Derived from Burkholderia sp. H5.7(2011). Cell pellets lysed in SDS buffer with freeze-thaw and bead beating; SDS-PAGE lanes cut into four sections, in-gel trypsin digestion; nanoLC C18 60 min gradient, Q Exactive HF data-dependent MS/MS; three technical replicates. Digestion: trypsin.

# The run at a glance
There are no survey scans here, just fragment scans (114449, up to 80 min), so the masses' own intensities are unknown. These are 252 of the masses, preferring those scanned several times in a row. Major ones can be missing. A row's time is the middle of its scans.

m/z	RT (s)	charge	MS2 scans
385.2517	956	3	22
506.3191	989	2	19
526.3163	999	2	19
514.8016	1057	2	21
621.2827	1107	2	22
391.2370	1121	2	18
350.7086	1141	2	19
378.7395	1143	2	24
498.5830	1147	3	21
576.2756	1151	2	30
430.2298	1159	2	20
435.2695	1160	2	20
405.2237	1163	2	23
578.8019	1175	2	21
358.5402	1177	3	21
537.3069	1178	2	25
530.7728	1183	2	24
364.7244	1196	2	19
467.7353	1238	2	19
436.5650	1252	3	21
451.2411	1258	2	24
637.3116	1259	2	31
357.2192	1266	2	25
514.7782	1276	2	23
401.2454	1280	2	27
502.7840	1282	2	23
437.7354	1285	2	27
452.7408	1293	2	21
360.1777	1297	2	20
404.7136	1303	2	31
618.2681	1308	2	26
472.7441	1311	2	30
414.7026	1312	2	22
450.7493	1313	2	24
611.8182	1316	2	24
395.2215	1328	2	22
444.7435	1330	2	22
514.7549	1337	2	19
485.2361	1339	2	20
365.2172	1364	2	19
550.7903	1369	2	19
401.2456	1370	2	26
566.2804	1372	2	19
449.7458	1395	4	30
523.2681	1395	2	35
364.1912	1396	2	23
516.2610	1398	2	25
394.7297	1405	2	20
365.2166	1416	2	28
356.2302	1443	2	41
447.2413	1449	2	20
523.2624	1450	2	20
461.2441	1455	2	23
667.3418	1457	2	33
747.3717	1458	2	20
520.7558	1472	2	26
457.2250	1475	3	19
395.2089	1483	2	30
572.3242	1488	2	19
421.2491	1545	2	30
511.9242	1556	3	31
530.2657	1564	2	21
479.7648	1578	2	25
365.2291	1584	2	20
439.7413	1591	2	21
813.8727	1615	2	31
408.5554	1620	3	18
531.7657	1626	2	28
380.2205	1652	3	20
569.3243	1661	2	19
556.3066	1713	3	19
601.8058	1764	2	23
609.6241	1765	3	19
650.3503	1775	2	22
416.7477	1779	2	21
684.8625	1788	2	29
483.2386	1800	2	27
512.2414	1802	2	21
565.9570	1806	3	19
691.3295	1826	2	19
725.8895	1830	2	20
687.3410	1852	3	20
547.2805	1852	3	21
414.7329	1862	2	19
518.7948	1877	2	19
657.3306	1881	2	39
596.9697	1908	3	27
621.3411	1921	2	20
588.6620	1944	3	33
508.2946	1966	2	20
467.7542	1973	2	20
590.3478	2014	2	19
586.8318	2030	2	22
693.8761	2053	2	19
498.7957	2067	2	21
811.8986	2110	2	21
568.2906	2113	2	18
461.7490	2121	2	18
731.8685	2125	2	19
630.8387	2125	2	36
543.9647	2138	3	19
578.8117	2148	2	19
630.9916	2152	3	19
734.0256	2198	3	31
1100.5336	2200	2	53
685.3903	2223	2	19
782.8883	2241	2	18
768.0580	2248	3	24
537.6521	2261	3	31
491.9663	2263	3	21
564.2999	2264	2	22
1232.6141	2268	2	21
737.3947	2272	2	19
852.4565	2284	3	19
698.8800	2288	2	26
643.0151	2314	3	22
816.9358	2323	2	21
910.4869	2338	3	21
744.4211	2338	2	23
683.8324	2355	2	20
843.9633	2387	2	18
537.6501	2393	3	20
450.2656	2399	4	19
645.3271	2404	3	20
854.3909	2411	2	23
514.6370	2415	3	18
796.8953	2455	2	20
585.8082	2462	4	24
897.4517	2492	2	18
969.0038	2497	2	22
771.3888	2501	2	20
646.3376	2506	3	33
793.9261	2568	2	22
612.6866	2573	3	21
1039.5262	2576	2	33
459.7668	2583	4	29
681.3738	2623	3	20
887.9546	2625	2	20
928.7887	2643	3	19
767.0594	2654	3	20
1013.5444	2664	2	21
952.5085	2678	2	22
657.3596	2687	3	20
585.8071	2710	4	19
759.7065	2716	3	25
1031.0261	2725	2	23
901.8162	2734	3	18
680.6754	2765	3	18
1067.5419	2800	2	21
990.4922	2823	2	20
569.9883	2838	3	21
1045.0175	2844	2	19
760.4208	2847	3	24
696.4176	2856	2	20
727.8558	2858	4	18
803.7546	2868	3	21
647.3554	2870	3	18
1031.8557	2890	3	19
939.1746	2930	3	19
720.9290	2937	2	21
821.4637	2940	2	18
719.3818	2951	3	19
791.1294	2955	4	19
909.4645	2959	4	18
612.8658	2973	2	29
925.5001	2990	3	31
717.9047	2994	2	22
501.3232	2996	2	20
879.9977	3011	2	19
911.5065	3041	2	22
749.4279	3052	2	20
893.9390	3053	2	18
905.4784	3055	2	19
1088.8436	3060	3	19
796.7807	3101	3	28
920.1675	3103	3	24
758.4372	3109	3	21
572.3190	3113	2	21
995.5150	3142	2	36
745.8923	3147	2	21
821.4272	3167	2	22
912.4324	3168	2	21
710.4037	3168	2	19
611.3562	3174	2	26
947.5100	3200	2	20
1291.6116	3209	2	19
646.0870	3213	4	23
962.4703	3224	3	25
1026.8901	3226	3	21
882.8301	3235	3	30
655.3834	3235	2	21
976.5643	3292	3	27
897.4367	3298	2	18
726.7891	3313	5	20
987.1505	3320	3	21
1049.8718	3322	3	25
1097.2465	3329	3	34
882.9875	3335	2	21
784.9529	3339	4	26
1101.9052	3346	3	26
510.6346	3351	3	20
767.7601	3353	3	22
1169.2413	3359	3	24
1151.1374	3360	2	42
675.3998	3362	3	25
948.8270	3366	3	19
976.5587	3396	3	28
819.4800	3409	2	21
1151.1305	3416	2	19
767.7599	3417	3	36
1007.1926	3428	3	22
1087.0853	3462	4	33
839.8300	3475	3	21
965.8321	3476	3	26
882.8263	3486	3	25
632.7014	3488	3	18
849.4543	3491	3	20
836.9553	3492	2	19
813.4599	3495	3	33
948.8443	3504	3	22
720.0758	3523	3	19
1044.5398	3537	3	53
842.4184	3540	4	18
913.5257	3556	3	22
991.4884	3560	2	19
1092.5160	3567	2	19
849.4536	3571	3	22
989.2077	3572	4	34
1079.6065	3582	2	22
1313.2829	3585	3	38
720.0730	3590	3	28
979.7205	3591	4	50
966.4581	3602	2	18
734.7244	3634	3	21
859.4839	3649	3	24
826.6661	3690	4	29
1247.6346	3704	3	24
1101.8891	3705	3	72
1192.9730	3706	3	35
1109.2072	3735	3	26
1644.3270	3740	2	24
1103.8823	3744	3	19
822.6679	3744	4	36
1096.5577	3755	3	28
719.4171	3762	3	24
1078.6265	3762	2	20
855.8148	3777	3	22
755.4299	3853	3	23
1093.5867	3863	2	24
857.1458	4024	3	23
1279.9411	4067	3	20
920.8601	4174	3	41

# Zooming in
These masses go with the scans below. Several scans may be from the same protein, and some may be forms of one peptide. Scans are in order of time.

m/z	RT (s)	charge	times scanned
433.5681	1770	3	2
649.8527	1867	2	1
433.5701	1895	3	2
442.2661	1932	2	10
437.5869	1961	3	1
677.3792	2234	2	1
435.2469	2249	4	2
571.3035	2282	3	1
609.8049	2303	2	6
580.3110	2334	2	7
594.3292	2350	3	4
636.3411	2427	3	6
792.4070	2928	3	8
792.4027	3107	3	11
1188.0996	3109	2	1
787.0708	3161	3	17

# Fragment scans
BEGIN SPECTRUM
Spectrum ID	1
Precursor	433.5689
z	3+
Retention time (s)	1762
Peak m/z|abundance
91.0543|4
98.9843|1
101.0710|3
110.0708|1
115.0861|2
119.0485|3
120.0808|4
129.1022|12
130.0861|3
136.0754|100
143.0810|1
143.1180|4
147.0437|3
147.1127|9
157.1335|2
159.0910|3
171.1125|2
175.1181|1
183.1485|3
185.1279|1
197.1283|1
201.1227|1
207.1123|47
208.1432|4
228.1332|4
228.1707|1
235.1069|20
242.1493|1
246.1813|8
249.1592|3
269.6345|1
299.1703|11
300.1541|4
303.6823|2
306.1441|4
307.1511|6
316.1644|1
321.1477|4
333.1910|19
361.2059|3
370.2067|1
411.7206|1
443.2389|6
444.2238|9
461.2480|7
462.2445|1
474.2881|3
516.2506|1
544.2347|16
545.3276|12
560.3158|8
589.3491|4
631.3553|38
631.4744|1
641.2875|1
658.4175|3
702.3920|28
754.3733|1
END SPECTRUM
Fragment assignments:
  147.1127 y1
  246.1813 y2
  361.2059 y3
  474.2881 y4
  545.3276 y5
  658.4175 y6
  544.2347 b5
  641.2875 b6
  321.1477 b6²⁺
  754.3733 b7
  129.1022 y1-H2O
  130.0861 y1-NH3
  228.1707 y2-H2O
Possible sequences: {"DD(cam)KGAPIALDVK": "15%", "D(cam)DKGAPIALDVK": "10%", "(cam)-DDKGAPIALDVK": "10%"}

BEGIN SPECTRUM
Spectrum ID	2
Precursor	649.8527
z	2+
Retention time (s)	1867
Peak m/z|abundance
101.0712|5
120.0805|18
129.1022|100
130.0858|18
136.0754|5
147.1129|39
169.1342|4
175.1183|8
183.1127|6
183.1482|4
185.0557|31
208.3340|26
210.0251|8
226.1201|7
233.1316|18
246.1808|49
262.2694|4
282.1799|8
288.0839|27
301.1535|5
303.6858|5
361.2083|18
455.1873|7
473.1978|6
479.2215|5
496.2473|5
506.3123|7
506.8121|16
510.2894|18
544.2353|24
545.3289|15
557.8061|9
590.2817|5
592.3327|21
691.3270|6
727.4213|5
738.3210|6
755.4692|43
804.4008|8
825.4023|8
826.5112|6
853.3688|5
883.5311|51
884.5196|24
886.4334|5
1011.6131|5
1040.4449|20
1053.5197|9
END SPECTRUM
Fragment assignments:
  147.1129 y1
  246.1808 y2
  361.2083 y3
  545.3289 y5
  755.4692 y7
  826.5112 y8
  883.5311 y9
  1011.6131 y10
  506.3123 y10²⁺
  592.3327 y11²⁺
  288.0839 b2
  473.1978 b4
  544.2353 b5
  825.4023 b8
  1053.5197 b10
  129.1022 y1-H2O
  130.0858 y1-NH3
  455.1873 b4-H2O
  226.1201 internal GAP
  282.1799 internal API
  510.2894 internal PIALD
Possible sequences: {"DD(cam)KGAPIALDVK": "50%", "(cam)-DDKGAPIALDVK": "15%", "D(cam)DKGAPIALDVK": "10%"}

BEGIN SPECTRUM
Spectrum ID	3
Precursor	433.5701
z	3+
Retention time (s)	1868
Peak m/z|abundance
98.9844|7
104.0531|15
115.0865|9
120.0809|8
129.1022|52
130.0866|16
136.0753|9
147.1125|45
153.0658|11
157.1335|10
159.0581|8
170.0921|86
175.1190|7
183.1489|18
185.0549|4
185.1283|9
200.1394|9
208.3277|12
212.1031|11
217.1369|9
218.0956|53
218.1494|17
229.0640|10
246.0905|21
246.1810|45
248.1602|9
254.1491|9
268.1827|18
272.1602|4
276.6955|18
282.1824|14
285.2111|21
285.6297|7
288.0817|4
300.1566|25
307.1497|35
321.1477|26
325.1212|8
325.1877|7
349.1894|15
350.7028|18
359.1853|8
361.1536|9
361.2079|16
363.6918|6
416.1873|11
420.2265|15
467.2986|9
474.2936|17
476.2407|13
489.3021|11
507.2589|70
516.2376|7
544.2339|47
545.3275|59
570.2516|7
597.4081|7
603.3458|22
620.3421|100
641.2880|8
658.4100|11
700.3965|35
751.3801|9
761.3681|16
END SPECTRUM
Fragment assignments:
  147.1125 y1
  246.1810 y2
  361.2079 y3
  474.2936 y4
  545.3275 y5
  658.4100 y6
  288.0817 b2
  544.2339 b5
  641.2880 b6
  321.1477 b6²⁺
  129.1022 y1-H2O
  130.0866 y1-NH3
  516.2376 a5
  282.1824 internal API
  300.1566 internal ALD
Possible sequences: {"DD(cam)KGAPIALDVK": "30%", "D(cam)DKGAPIALDVK": "25%", "(cam)-DDKGAPIALDVK": "15%"}

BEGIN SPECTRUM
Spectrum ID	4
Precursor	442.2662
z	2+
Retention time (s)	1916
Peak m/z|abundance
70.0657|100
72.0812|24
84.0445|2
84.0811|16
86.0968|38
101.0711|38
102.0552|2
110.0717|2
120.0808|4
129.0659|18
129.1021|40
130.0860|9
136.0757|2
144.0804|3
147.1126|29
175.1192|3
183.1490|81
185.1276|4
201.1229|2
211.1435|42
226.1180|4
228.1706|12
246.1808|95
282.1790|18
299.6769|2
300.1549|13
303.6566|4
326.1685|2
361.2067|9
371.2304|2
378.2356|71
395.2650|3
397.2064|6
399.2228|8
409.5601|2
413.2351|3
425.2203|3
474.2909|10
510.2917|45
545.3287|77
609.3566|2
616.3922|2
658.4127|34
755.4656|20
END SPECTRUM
Fragment assignments:
  147.1126 y1
  246.1808 y2
  361.2067 y3
  474.2909 y4
  545.3287 y5
  658.4127 y6
  755.4656 y7
  378.2356 y7²⁺
  129.0659 b2
  226.1180 b3
  129.1021 y1-H2O
  130.0860 y1-NH3
  228.1706 y2-H2O
  101.0711 a2
  183.1490 internal PI-CO
  185.1276 internal IA
  211.1435 internal PI
  282.1790 internal API
  300.1549 internal ALD
  395.2650 internal PIAL
  399.2228 internal ALDV
  510.2917 internal PIALD
  609.3566 internal PIALDV
  70.0657 P immonium
  72.0812 V immonium
  84.0811 K-NH3 immonium
  86.0968 L/I immonium
Possible sequences: {"GAPIALDVK": "99%"}

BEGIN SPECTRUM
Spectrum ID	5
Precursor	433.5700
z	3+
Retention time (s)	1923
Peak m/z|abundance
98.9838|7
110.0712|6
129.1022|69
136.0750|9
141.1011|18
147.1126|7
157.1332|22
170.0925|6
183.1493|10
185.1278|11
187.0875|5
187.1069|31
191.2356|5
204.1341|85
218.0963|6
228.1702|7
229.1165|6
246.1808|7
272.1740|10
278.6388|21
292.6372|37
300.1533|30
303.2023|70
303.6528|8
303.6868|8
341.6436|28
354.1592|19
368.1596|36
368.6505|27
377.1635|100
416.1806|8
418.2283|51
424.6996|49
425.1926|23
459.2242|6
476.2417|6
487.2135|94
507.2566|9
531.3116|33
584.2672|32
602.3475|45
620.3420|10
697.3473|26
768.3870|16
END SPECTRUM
Fragment assignments:
  204.1341 y1
  303.2023 y2
  418.2283 y3
  531.3116 y4
  602.3475 y5
  416.1806 b4
  487.2135 b5
  584.2672 b6
  292.6372 b6²⁺
  697.3473 b7
  768.3870 b8
  187.1069 y1-NH3
  157.1332 internal IA-CO
  185.1278 internal IA
  229.1165 internal LD
  300.1533 internal ALD
Possible sequences: {"DDKGAPIALDVK(cam)": "55%", "DDKGAPIALD(cam)VK": "20%"}

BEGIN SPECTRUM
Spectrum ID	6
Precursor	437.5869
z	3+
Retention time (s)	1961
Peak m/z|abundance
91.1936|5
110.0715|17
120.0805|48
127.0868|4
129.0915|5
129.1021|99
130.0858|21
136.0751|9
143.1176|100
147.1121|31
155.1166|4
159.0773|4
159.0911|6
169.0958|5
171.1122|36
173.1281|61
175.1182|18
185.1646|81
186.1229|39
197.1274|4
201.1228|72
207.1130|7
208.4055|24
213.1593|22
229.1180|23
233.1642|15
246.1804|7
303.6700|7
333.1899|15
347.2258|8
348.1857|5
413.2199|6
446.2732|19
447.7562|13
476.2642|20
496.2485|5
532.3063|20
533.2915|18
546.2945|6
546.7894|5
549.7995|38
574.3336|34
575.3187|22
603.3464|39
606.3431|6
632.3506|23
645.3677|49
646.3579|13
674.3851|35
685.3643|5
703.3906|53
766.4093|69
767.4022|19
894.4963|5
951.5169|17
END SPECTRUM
Fragment assignments:
  147.1121 y1
  246.1804 y2
  347.2258 y3
  532.3063 y5
  603.3464 y6
  766.4093 y7
  894.4963 y8
  447.7562 y8²⁺
  951.5169 y9
  476.2642 y9²⁺
  549.7995 y10²⁺
  606.3431 y11²⁺
  213.1593 b2
  533.2915 b10²⁺
  129.1021 y1-H2O
  130.0858 y1-NH3
  185.1646 a2
  333.1899 internal FGK
  446.2732 internal LFGK
  120.0805 F immonium
  136.0751 Y immonium
Possible sequences: {"VLFGKYAGQTVK": "99%"}

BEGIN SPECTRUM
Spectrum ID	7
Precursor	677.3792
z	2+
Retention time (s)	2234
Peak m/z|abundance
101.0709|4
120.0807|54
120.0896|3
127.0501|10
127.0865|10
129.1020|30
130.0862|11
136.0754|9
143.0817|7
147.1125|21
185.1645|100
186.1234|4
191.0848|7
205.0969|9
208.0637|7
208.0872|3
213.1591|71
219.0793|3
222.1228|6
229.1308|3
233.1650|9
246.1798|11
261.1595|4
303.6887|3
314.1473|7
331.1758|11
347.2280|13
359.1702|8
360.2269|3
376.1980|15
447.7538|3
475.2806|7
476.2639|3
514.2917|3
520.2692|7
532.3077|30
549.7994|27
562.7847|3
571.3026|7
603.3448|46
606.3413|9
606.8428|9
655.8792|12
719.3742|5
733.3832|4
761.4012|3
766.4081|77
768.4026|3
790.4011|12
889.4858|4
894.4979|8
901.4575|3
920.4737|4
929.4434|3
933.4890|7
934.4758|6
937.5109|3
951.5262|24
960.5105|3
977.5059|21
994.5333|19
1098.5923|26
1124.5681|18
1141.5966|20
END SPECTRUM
Compared with scan 6, the neutral mass is about 43.00 Da heavier. Shared peaks include that scan's b2, y1, y2, y3, y5, y6 and y7. Shifted by that mass, divided by the ion's charge: that scan's y8 to 937.5109, y9 to 994.5333, y10²⁺ to 571.3026.
Fragment assignments:
  147.1125 y1
  246.1798 y2
  347.2280 y3
  532.3077 y5
  603.3448 y6
  766.4081 y7
  937.5109 y8
  994.5333 y9
  1141.5966 y10
  571.3026 y10²⁺
  213.1591 b2
  360.2269 b3
  129.1020 y1-H2O
  130.0862 y1-NH3
  514.2917 y5-H2O
  920.4737 y8-NH3
  977.5059 y9-NH3
  1124.5681 y10-NH3
  562.7847 y10-NH3²⁺
  185.1645 a2
  205.0969 internal FG
  229.1308 internal GK(carb)
  233.1650 internal LF-CO
  261.1595 internal LF
  376.1980 internal FGK(carb)
  101.0709 Q immonium
  120.0807 F immonium
  136.0754 Y immonium
Possible sequences: {"VLFGK(carb)YAGQTVK": "90%"}

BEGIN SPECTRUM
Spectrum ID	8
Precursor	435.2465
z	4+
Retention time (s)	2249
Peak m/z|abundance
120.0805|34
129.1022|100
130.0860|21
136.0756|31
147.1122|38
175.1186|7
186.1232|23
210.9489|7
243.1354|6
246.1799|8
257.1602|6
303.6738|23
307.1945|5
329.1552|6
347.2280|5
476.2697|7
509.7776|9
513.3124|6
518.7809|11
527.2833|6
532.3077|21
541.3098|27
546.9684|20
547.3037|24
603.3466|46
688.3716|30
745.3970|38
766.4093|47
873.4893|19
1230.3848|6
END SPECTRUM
Against scan 6, this peptide measures about 427.22 Da heavier. The peaks in common include that scan's y1, y2, y3, y5, y6, y7 and y9²⁺.
Fragment assignments:
  147.1122 y1
  246.1799 y2
  347.2280 y3
  532.3077 y5
  603.3466 y6
  766.4093 y7
  476.2697 y9²⁺
  546.9684 y15³⁺
  527.2833 b5
  130.0860 y1-NH3
  129.1022 a2
  186.1232 internal GK
  329.1552 internal GDR
  120.0805 F immonium
  136.0756 Y immonium
  547.3037 y15³⁺ 13C
Possible sequences: {"VGDRVLFGKYAGQTVK": "99%"}

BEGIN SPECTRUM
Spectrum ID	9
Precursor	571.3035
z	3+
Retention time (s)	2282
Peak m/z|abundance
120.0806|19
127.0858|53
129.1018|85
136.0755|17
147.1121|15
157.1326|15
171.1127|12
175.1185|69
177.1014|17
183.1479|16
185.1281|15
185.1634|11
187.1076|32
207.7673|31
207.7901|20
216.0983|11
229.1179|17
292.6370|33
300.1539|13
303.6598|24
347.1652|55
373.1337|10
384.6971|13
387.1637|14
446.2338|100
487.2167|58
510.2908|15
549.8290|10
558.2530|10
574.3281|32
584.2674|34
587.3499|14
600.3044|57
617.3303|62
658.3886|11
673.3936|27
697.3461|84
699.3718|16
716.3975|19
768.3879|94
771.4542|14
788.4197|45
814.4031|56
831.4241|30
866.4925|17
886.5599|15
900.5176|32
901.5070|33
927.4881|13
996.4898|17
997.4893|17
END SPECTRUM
Fragment assignments:
  175.1185 y1
  347.1652 y3
  446.2338 y4
  617.3303 y5
  716.3975 y6
  831.4241 y7
  487.2167 b5
  584.2674 b6
  292.6370 b6²⁺
  697.3461 b7
  768.3879 b8
  384.6971 b8²⁺
  996.4898 b10
  600.3044 y5-NH3
  699.3718 y6-NH3
  814.4031 y7-NH3
  927.4881 y8-NH3
  157.1326 internal IA-CO
  185.1281 internal IA
  229.1179 internal LD
  300.1539 internal ALD
  510.2908 internal PIALD
  997.4893 b10 13C
Possible sequences: {"DDKGAPIALDVK(carb)VGDR": "90%"}

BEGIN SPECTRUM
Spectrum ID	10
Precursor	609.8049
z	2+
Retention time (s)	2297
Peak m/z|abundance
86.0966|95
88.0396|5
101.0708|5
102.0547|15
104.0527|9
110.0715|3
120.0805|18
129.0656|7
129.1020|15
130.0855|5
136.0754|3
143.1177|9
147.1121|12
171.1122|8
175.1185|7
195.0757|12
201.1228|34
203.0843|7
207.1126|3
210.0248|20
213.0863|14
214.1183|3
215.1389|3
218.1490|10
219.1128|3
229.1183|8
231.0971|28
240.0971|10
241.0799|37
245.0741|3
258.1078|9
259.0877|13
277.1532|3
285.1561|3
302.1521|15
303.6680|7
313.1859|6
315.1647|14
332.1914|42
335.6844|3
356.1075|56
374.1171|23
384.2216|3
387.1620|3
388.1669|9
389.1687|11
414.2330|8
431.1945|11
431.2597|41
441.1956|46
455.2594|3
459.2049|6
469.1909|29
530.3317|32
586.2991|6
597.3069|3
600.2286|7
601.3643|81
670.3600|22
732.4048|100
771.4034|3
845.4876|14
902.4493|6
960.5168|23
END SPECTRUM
Fragment assignments:
  147.1121 y1
  218.1490 y2
  332.1914 y3
  431.2597 y4
  530.3317 y5
  601.3643 y6
  732.4048 y7
  845.4876 y8
  960.5168 y9
  374.1171 b3
  129.1020 y1-H2O
  130.0855 y1-NH3
  201.1228 y2-NH3
  315.1647 y3-NH3
  414.2330 y4-NH3
  241.0799 b2-H2O
  356.1075 b3-H2O
  469.1909 b4-H2O
  600.2286 b5-H2O
  102.0547 a1
  231.0971 a2
  143.1177 internal AV-CO
  171.1122 internal AV
  203.0843 internal MA
  214.1183 internal VN
  229.1183 internal DI
  245.0741 internal ED
  285.1561 internal VNA
  302.1521 internal MAV
  313.1859 internal VVN
  384.2216 internal AVVN
  431.1945 internal DIMA
  86.0966 L/I immonium
  88.0396 D immonium
  104.0527 M immonium
Possible sequences: {"EEDIMAVVNAK": "99%"}

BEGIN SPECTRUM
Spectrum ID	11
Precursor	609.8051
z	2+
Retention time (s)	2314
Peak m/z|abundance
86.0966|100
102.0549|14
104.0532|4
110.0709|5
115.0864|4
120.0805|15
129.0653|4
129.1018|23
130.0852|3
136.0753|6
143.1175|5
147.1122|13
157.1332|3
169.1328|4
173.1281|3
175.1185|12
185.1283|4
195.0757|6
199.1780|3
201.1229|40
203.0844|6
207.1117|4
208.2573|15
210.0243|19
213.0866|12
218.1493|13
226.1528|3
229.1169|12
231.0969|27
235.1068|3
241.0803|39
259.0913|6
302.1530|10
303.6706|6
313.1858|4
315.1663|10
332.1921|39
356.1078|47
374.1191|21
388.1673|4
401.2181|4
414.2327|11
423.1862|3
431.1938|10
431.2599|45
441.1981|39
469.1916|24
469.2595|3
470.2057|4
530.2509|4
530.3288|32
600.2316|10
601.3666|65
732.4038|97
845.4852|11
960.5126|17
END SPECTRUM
The same precursor as scan 10 and at about the same time. Shared peaks include that scan's y2, y3, y4, y5, y6, y7, y8 and y9.
Fragment assignments:
  147.1122 y1
  218.1493 y2
  332.1921 y3
  431.2599 y4
  530.3288 y5
  601.3666 y6
  732.4038 y7
  845.4852 y8
  960.5126 y9
  259.0913 b2
  374.1191 b3
  129.1018 y1-H2O
  130.0852 y1-NH3
  201.1229 y2-NH3
  315.1663 y3-NH3
  414.2327 y4-NH3
  241.0803 b2-H2O
  356.1078 b3-H2O
  469.1916 b4-H2O
  600.2316 b5-H2O
  102.0549 a1
  231.0969 a2
  203.0844 internal MA
  229.1169 internal DI
  302.1530 internal MAV
  313.1858 internal VVN
  401.2181 internal MAVV
  431.1938 internal DIMA
  86.0966 L/I immonium
  104.0532 M immonium
Possible sequences: {"EEDIMAVVNAK": "99%"}

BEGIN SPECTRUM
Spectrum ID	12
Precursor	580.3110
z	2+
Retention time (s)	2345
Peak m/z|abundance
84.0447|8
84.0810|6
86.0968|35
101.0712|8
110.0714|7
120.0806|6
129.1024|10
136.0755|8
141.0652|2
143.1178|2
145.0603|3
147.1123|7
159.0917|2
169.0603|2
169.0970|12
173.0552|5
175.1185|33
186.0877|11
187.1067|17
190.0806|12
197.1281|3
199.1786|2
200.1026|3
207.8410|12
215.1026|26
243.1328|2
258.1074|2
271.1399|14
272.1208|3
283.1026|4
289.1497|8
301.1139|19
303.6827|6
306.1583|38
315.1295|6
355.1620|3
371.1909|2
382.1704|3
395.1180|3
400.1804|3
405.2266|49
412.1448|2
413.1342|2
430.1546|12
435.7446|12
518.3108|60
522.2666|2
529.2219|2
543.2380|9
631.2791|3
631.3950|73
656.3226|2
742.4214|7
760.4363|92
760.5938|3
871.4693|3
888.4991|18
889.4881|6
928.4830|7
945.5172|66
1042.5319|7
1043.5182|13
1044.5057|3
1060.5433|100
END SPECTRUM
Fragment assignments:
  175.1185 y1
  306.1583 y2
  405.2266 y3
  518.3108 y4
  631.3950 y5
  760.4363 y6
  888.4991 y7
  945.5172 y8
  1060.5433 y9
  215.1026 b2
  272.1208 b3
  400.1804 b4
  529.2219 b5
  742.4214 y6-H2O
  871.4693 y7-NH3
  435.7446 y7-H2O²⁺
  928.4830 y8-NH3
  1042.5319 y9-H2O
  1043.5182 y9-NH3
  522.2666 y9-NH3²⁺
  382.1704 b4-H2O
  187.1067 a2
  145.0603 internal DG-CO
  173.0552 internal DG
  186.0877 internal GQ
  243.1328 internal EL
  258.1074 internal QE
  301.1139 internal DGQ
  315.1295 internal GQE
  371.1909 internal QEL
  430.1546 internal DGQE
  84.0447 E-H2O immonium
  86.0968 L/I immonium
  101.0712 Q immonium
Possible sequences: {"VDGQELLVMR": "99%"}

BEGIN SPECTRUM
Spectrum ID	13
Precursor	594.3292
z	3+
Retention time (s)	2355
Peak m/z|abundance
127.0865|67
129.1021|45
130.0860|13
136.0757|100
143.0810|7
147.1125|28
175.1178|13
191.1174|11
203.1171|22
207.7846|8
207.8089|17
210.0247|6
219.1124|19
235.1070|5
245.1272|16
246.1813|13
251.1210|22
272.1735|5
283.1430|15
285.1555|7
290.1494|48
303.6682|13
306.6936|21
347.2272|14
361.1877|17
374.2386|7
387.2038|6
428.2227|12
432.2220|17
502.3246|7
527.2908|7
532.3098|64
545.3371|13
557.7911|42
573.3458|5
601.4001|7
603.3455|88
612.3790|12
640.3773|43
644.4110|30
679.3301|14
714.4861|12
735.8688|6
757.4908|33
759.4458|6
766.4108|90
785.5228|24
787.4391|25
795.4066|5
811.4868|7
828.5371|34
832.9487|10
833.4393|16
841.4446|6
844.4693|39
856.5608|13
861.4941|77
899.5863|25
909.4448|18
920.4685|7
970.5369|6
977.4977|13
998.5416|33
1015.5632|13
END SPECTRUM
Compared with scan 8, the neutral mass is about 43.01 Da heavier. Recurring here: scan 8's b5, y1, y2, y3, y5, y6 and y7.
Fragment assignments:
  147.1125 y1
  246.1813 y2
  347.2272 y3
  532.3098 y5
  603.3455 y6
  766.4108 y7
  841.4446 y15²⁺
  428.2227 b4
  527.2908 b5
  640.3773 b6
  787.4391 b7
  844.4693 b8
  1015.5632 b9
  130.0860 y1-NH3
  920.4685 y8-NH3
  977.4977 y9-NH3
  832.9487 y15-NH3²⁺
  998.5416 b9-NH3
  129.1021 a2
  612.3790 a6
  759.4458 a7
  235.1070 internal YA
  136.0757 Y immonium
Possible sequences: {"VGDRVLFGK(carb)YAGQTVK": "90%"}

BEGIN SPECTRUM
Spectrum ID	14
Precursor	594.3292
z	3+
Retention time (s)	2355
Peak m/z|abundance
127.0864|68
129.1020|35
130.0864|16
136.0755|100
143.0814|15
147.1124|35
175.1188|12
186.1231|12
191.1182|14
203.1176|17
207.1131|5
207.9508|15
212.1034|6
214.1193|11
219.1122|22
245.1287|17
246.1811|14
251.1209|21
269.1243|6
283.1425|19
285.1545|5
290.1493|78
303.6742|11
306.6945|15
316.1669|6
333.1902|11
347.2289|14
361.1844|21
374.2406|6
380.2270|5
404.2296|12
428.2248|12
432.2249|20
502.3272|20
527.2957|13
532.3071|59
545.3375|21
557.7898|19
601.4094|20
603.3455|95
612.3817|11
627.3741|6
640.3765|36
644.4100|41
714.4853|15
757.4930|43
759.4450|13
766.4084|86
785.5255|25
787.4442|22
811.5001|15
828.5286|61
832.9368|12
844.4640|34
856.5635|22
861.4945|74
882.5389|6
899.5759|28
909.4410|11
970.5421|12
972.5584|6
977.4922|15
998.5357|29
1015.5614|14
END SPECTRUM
The same precursor as scan 13 and at about the same time. Recurring here: that scan's b8, b9, y1, y2, y3, y5, y6 and y7.
Fragment assignments:
  147.1124 y1
  246.1811 y2
  347.2289 y3
  532.3071 y5
  603.3455 y6
  766.4084 y7
  428.2248 b4
  527.2957 b5
  640.3765 b6
  787.4442 b7
  844.4640 b8
  1015.5614 b9
  130.0864 y1-NH3
  832.9368 y15-NH3²⁺
  998.5357 b9-NH3
  129.1020 a2
  612.3817 a6
  759.4450 a7
  136.0755 Y immonium
Possible sequences: {"VGDRVLFGK(carb)YAGQTVK": "90%"}

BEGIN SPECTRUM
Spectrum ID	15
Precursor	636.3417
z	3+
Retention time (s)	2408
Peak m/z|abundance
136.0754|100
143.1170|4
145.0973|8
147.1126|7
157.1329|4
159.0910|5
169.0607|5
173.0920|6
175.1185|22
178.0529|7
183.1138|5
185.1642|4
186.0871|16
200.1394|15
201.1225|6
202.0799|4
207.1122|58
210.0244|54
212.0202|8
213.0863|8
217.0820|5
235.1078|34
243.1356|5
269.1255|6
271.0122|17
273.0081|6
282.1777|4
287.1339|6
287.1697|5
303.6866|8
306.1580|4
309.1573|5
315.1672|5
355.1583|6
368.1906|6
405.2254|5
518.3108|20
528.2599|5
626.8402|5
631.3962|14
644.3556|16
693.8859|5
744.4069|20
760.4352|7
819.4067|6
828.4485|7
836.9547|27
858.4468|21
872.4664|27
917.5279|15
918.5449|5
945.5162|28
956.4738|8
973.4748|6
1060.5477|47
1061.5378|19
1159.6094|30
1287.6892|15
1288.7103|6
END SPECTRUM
Compared with scan 12, the neutral mass is about 747.40 Da heavier. The peaks in common include that scan's y1, y2, y3, y4, y5, y6, y8 and y9.
Fragment assignments:
  175.1185 y1
  306.1580 y2
  405.2254 y3
  518.3108 y4
  631.3962 y5
  760.4352 y6
  945.5162 y8
  1060.5477 y9
  1159.6094 y10
  1287.6892 y11
  644.3556 y11²⁺
  693.8859 y12²⁺
  744.4069 y13²⁺
  836.9547 y15²⁺
  872.4664 y16²⁺
  235.1078 b2
  828.4485 y15-NH3²⁺
  207.1122 a2
  183.1138 internal TV-H2O
  186.0871 internal GQ
  201.1225 internal TV
  269.1255 internal GQT-H2O
  287.1339 internal GQT
  136.0754 Y immonium
Possible sequences: {"YAGQTVKVDGQELLVMR": "99%"}

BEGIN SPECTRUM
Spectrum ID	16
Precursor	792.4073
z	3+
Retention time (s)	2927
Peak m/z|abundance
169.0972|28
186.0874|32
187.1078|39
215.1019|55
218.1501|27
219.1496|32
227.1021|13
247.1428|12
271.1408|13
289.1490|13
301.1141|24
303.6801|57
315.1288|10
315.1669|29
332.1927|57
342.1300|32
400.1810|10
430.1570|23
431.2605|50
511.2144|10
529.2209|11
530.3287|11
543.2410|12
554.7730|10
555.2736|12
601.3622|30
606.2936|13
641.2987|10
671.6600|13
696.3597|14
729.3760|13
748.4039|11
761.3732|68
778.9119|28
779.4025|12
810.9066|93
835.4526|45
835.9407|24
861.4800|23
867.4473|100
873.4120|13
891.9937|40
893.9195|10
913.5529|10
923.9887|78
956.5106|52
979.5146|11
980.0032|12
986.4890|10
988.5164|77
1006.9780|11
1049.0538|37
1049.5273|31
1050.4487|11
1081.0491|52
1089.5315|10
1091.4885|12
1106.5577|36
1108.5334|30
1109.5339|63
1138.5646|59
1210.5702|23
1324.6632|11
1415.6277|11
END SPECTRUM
Against scan 11, this peptide measures about 1156.60 Da heavier. The peaks in common include that scan's y2, y3, y4, y5 and y6.
Fragment assignments:
  218.1501 y2
  332.1927 y3
  431.2605 y4
  530.3287 y5
  601.3622 y6
  748.4039 y7
  861.4800 y8
  761.3732 y13²⁺
  810.9066 y14²⁺
  867.4473 y15²⁺
  923.9887 y16²⁺
  988.5164 y17²⁺
  1081.0491 y19²⁺
  1138.5646 y20²⁺
  215.1019 b2
  400.1810 b4
  529.2209 b5
  315.1669 y3-NH3
  729.3760 y13-CH4SO²⁺
  778.9119 y14-CH4SO²⁺
  835.4526 y15-CH4SO²⁺
  891.9937 y16-CH4SO²⁺
  956.5106 y17-CH4SO²⁺
  979.5146 y17-H2O²⁺
  980.0032 y17-NH3²⁺
  1049.0538 y19-CH4SO²⁺
  511.2144 b5-H2O
  187.1078 a2
  186.0874 internal GQ
  301.1141 internal DGQ
  315.1288 internal GQE
  430.1570 internal DGQE
Possible sequences: {"VDGQELLVMREEDIM(ox)AVVNAK": "98%"}

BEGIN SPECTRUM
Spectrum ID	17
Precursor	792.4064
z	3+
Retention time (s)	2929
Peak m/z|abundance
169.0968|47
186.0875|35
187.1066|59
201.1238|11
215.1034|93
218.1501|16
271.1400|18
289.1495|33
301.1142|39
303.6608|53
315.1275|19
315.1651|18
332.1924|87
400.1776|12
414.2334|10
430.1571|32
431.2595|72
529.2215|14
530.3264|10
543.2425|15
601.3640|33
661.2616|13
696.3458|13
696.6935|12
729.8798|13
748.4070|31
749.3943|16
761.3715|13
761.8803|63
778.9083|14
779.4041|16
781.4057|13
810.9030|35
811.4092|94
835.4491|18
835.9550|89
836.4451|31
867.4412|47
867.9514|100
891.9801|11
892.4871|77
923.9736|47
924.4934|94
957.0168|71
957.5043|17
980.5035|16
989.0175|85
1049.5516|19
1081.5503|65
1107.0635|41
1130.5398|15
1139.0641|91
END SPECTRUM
Same precursor as scan 16 and at about the same time. Recurring here: scan 16's y4, y5, y6, y7, y13²⁺, y14²⁺, y15²⁺ and y16²⁺.
Fragment assignments:
  218.1501 y2
  332.1924 y3
  431.2595 y4
  530.3264 y5
  601.3640 y6
  748.4070 y7
  761.3715 y13²⁺
  810.9030 y14²⁺
  867.4412 y15²⁺
  923.9736 y16²⁺
  215.1034 b2
  400.1776 b4
  529.2215 b5
  201.1238 y2-NH3
  315.1651 y3-NH3
  414.2334 y4-NH3
  778.9083 y14-CH4SO²⁺
  835.4491 y15-CH4SO²⁺
  836.4451 b8-H2O
  187.1066 a2
  301.1142 internal DGQ
  315.1275 internal GQE
  430.1571 internal DGQE
  779.4041 y14-CH4SO²⁺ 13C
Possible sequences: {"VDGQELLVMREEDIM(ox)AVVNAK": "85%", "VDGQELLVM(ox)REEDIMAVVNAK": "15%"}

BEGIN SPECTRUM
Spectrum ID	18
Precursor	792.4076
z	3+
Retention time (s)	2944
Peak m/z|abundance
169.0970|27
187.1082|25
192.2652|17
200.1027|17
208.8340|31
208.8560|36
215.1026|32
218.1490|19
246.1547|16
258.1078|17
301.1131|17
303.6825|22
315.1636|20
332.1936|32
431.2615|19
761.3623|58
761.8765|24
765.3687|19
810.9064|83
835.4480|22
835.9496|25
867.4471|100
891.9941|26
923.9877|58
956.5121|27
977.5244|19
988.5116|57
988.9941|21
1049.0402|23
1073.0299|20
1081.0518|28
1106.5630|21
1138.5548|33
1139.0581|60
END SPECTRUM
Same precursor as scan 16 and at about the same time. Shared peaks include that scan's y4, y13²⁺, y14²⁺, y15²⁺, y16²⁺, y17²⁺, y19²⁺ and y20²⁺.
Fragment assignments:
  218.1490 y2
  332.1936 y3
  431.2615 y4
  761.3623 y13²⁺
  810.9064 y14²⁺
  867.4471 y15²⁺
  923.9877 y16²⁺
  988.5116 y17²⁺
  1081.0518 y19²⁺
  1138.5548 y20²⁺
  215.1026 b2
  315.1636 y3-NH3
  835.4480 y15-CH4SO²⁺
  891.9941 y16-CH4SO²⁺
  956.5121 y17-CH4SO²⁺
  1106.5630 y20-CH4SO²⁺
  187.1082 a2
  258.1078 internal QE
  301.1131 internal DGQ
  835.9496 y15-CH4SO²⁺ 13C
  1139.0581 y20²⁺ 13C
Possible sequences: {"VDGQELLVMREEDIM(ox)AVVNAK": "75%", "VDGQELLVM(ox)REEDIMAVVNAK": "20%"}

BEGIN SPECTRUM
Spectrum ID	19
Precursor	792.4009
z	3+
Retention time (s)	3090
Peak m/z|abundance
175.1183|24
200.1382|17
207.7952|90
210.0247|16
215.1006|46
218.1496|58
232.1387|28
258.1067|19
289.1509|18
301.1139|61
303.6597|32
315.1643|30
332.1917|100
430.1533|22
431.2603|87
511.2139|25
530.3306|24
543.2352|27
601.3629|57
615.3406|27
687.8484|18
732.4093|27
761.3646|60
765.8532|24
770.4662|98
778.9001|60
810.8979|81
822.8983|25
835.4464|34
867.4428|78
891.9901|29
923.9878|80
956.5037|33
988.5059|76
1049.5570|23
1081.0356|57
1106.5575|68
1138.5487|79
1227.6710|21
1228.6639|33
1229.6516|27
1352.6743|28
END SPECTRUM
Same precursor as scan 17, but 3 min later. A modification may sit on another residue here, which would move the fragments between the two sites. Shared peaks include scan 17's y3, y4, y5, y6, y13²⁺, y14²⁺, y15²⁺ and y16²⁺.
Fragment assignments:
  218.1496 y2
  332.1917 y3
  431.2603 y4
  530.3306 y5
  601.3629 y6
  732.4093 y7
  687.8484 y12²⁺
  761.3646 y13²⁺
  810.8979 y14²⁺
  867.4428 y15²⁺
  923.9878 y16²⁺
  988.5059 y17²⁺
  1081.0356 y19²⁺
  1138.5487 y20²⁺
  215.1006 b2
  765.8532 b13²⁺
  200.1382 y2-H2O
  315.1643 y3-NH3
  778.9001 y14-CH4SO²⁺
  835.4464 y15-CH4SO²⁺
  891.9901 y16-CH4SO²⁺
  956.5037 y17-CH4SO²⁺
  1106.5575 y20-CH4SO²⁺
  511.2139 b5-H2O
  258.1067 internal QE
  301.1139 internal DGQ
  430.1533 internal DGQE
Possible sequences: {"VDGQELLVM(ox)REEDIMAVVNAK": "98%"}

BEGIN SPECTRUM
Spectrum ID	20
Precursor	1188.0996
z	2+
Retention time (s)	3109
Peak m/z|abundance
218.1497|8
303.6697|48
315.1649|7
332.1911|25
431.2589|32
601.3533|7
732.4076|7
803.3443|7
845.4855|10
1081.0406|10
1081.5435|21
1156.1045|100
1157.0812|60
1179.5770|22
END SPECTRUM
The same neutral mass as scan 19, in a different charge state and at about the same time. Shared peaks include scan 19's y2, y3, y4, y6, y7 and y19²⁺.
Fragment assignments:
  218.1497 y2
  332.1911 y3
  431.2589 y4
  601.3533 y6
  732.4076 y7
  845.4855 y8
  1081.0406 y19²⁺
  315.1649 y3-NH3
  1179.5770 parent-NH3²⁺
  1081.5435 y19²⁺ 13C
Possible sequences: {"VDGQELLVM(ox)REEDIMAVVNAK": "85%"}

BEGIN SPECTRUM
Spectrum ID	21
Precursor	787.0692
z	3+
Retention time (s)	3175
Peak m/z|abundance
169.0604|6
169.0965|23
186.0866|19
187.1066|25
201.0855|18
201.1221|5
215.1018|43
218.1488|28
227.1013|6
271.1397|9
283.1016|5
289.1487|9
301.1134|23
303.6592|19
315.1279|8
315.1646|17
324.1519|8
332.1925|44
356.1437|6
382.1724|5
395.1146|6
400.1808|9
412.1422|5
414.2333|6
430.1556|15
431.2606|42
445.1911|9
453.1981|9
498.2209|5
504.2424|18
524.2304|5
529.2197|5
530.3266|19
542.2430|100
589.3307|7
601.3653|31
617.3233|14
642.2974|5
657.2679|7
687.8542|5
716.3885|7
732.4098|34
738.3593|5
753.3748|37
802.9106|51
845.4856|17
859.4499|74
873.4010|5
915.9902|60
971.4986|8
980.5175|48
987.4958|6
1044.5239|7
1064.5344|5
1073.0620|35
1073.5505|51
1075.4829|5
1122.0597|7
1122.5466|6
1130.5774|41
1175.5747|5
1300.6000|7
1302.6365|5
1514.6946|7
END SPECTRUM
Against scan 19, this peptide measures about 16.00 Da lighter. Shared peaks include that scan's b2, y2, y3, y4, y5, y6, y7 and y12²⁺. Shifted by that mass, divided by the ion's charge: scan 19's y13²⁺ to 753.3748, y14²⁺ to 802.9106, y15²⁺ to 859.4499, y16²⁺ to 915.9902, y17²⁺ to 980.5175.
Fragment assignments:
  218.1488 y2
  332.1925 y3
  431.2606 y4
  530.3266 y5
  601.3653 y6
  732.4098 y7
  845.4856 y8
  687.8542 y12²⁺
  753.3748 y13²⁺
  802.9106 y14²⁺
  859.4499 y15²⁺
  915.9902 y16²⁺
  980.5175 y17²⁺
  1073.0620 y19²⁺
  1130.5774 y20²⁺
  215.1018 b2
  400.1808 b4
  529.2197 b5
  642.2974 b6
  1514.6946 b13
  201.1221 y2-NH3
  315.1646 y3-NH3
  414.2333 y4-NH3
  971.4986 y17-H2O²⁺
  1064.5344 y19-NH3²⁺
  1122.0597 y20-NH3²⁺
  382.1724 b4-H2O
  738.3593 b7-NH3
  187.1066 a2
  186.0866 internal GQ
  301.1134 internal DGQ
  315.1279 internal GQE
  430.1556 internal DGQE
Possible sequences: {"VDGQELLVMREEDIMAVVNAK": "99%"}

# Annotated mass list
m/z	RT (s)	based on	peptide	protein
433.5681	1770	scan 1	DD(cam)KGAPIALDVK (only a guess)	groES, if the peptide is right
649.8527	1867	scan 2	DD(cam)KGAPIALDVK (uncertain)	groES, if the peptide is right
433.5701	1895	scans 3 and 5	DDKGAPIALDVK(cam) (uncertain)	groES, if the peptide is right
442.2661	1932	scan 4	GAPIALDVK	groES
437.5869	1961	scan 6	VLFGKYAGQTVK	groES
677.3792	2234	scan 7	VLFGK(carb)YAGQTVK	groES
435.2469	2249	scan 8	VGDRVLFGKYAGQTVK	groES
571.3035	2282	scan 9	DDKGAPIALDVK(carb)VGDR	groES
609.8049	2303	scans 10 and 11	EEDIMAVVNAK	groES
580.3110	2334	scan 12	VDGQELLVMR	groES
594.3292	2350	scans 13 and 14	VGDRVLFGK(carb)YAGQTVK	groES
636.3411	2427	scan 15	YAGQTVKVDGQELLVMR	groES
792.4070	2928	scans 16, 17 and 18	VDGQELLVMREEDIM(ox)AVVNAK	groES
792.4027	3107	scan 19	VDGQELLVM(ox)REEDIMAVVNAK	groES
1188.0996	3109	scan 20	VDGQELLVM(ox)REEDIMAVVNAK	groES
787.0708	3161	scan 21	VDGQELLVMREEDIMAVVNAK	groES

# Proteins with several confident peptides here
- Scans 4, 6, 7, 8, 9, 10, 11, 12, 13, 14, 15, 16, 17, 18, 19, 20 and 21: 8 peptides of Co-chaperonin GroES (groES, Q9ZFE1, Burkholderia cepacia). These scans cover residues 49-97 of its 97 residues. Scans 1, 2, 3 and 5 may belong here too.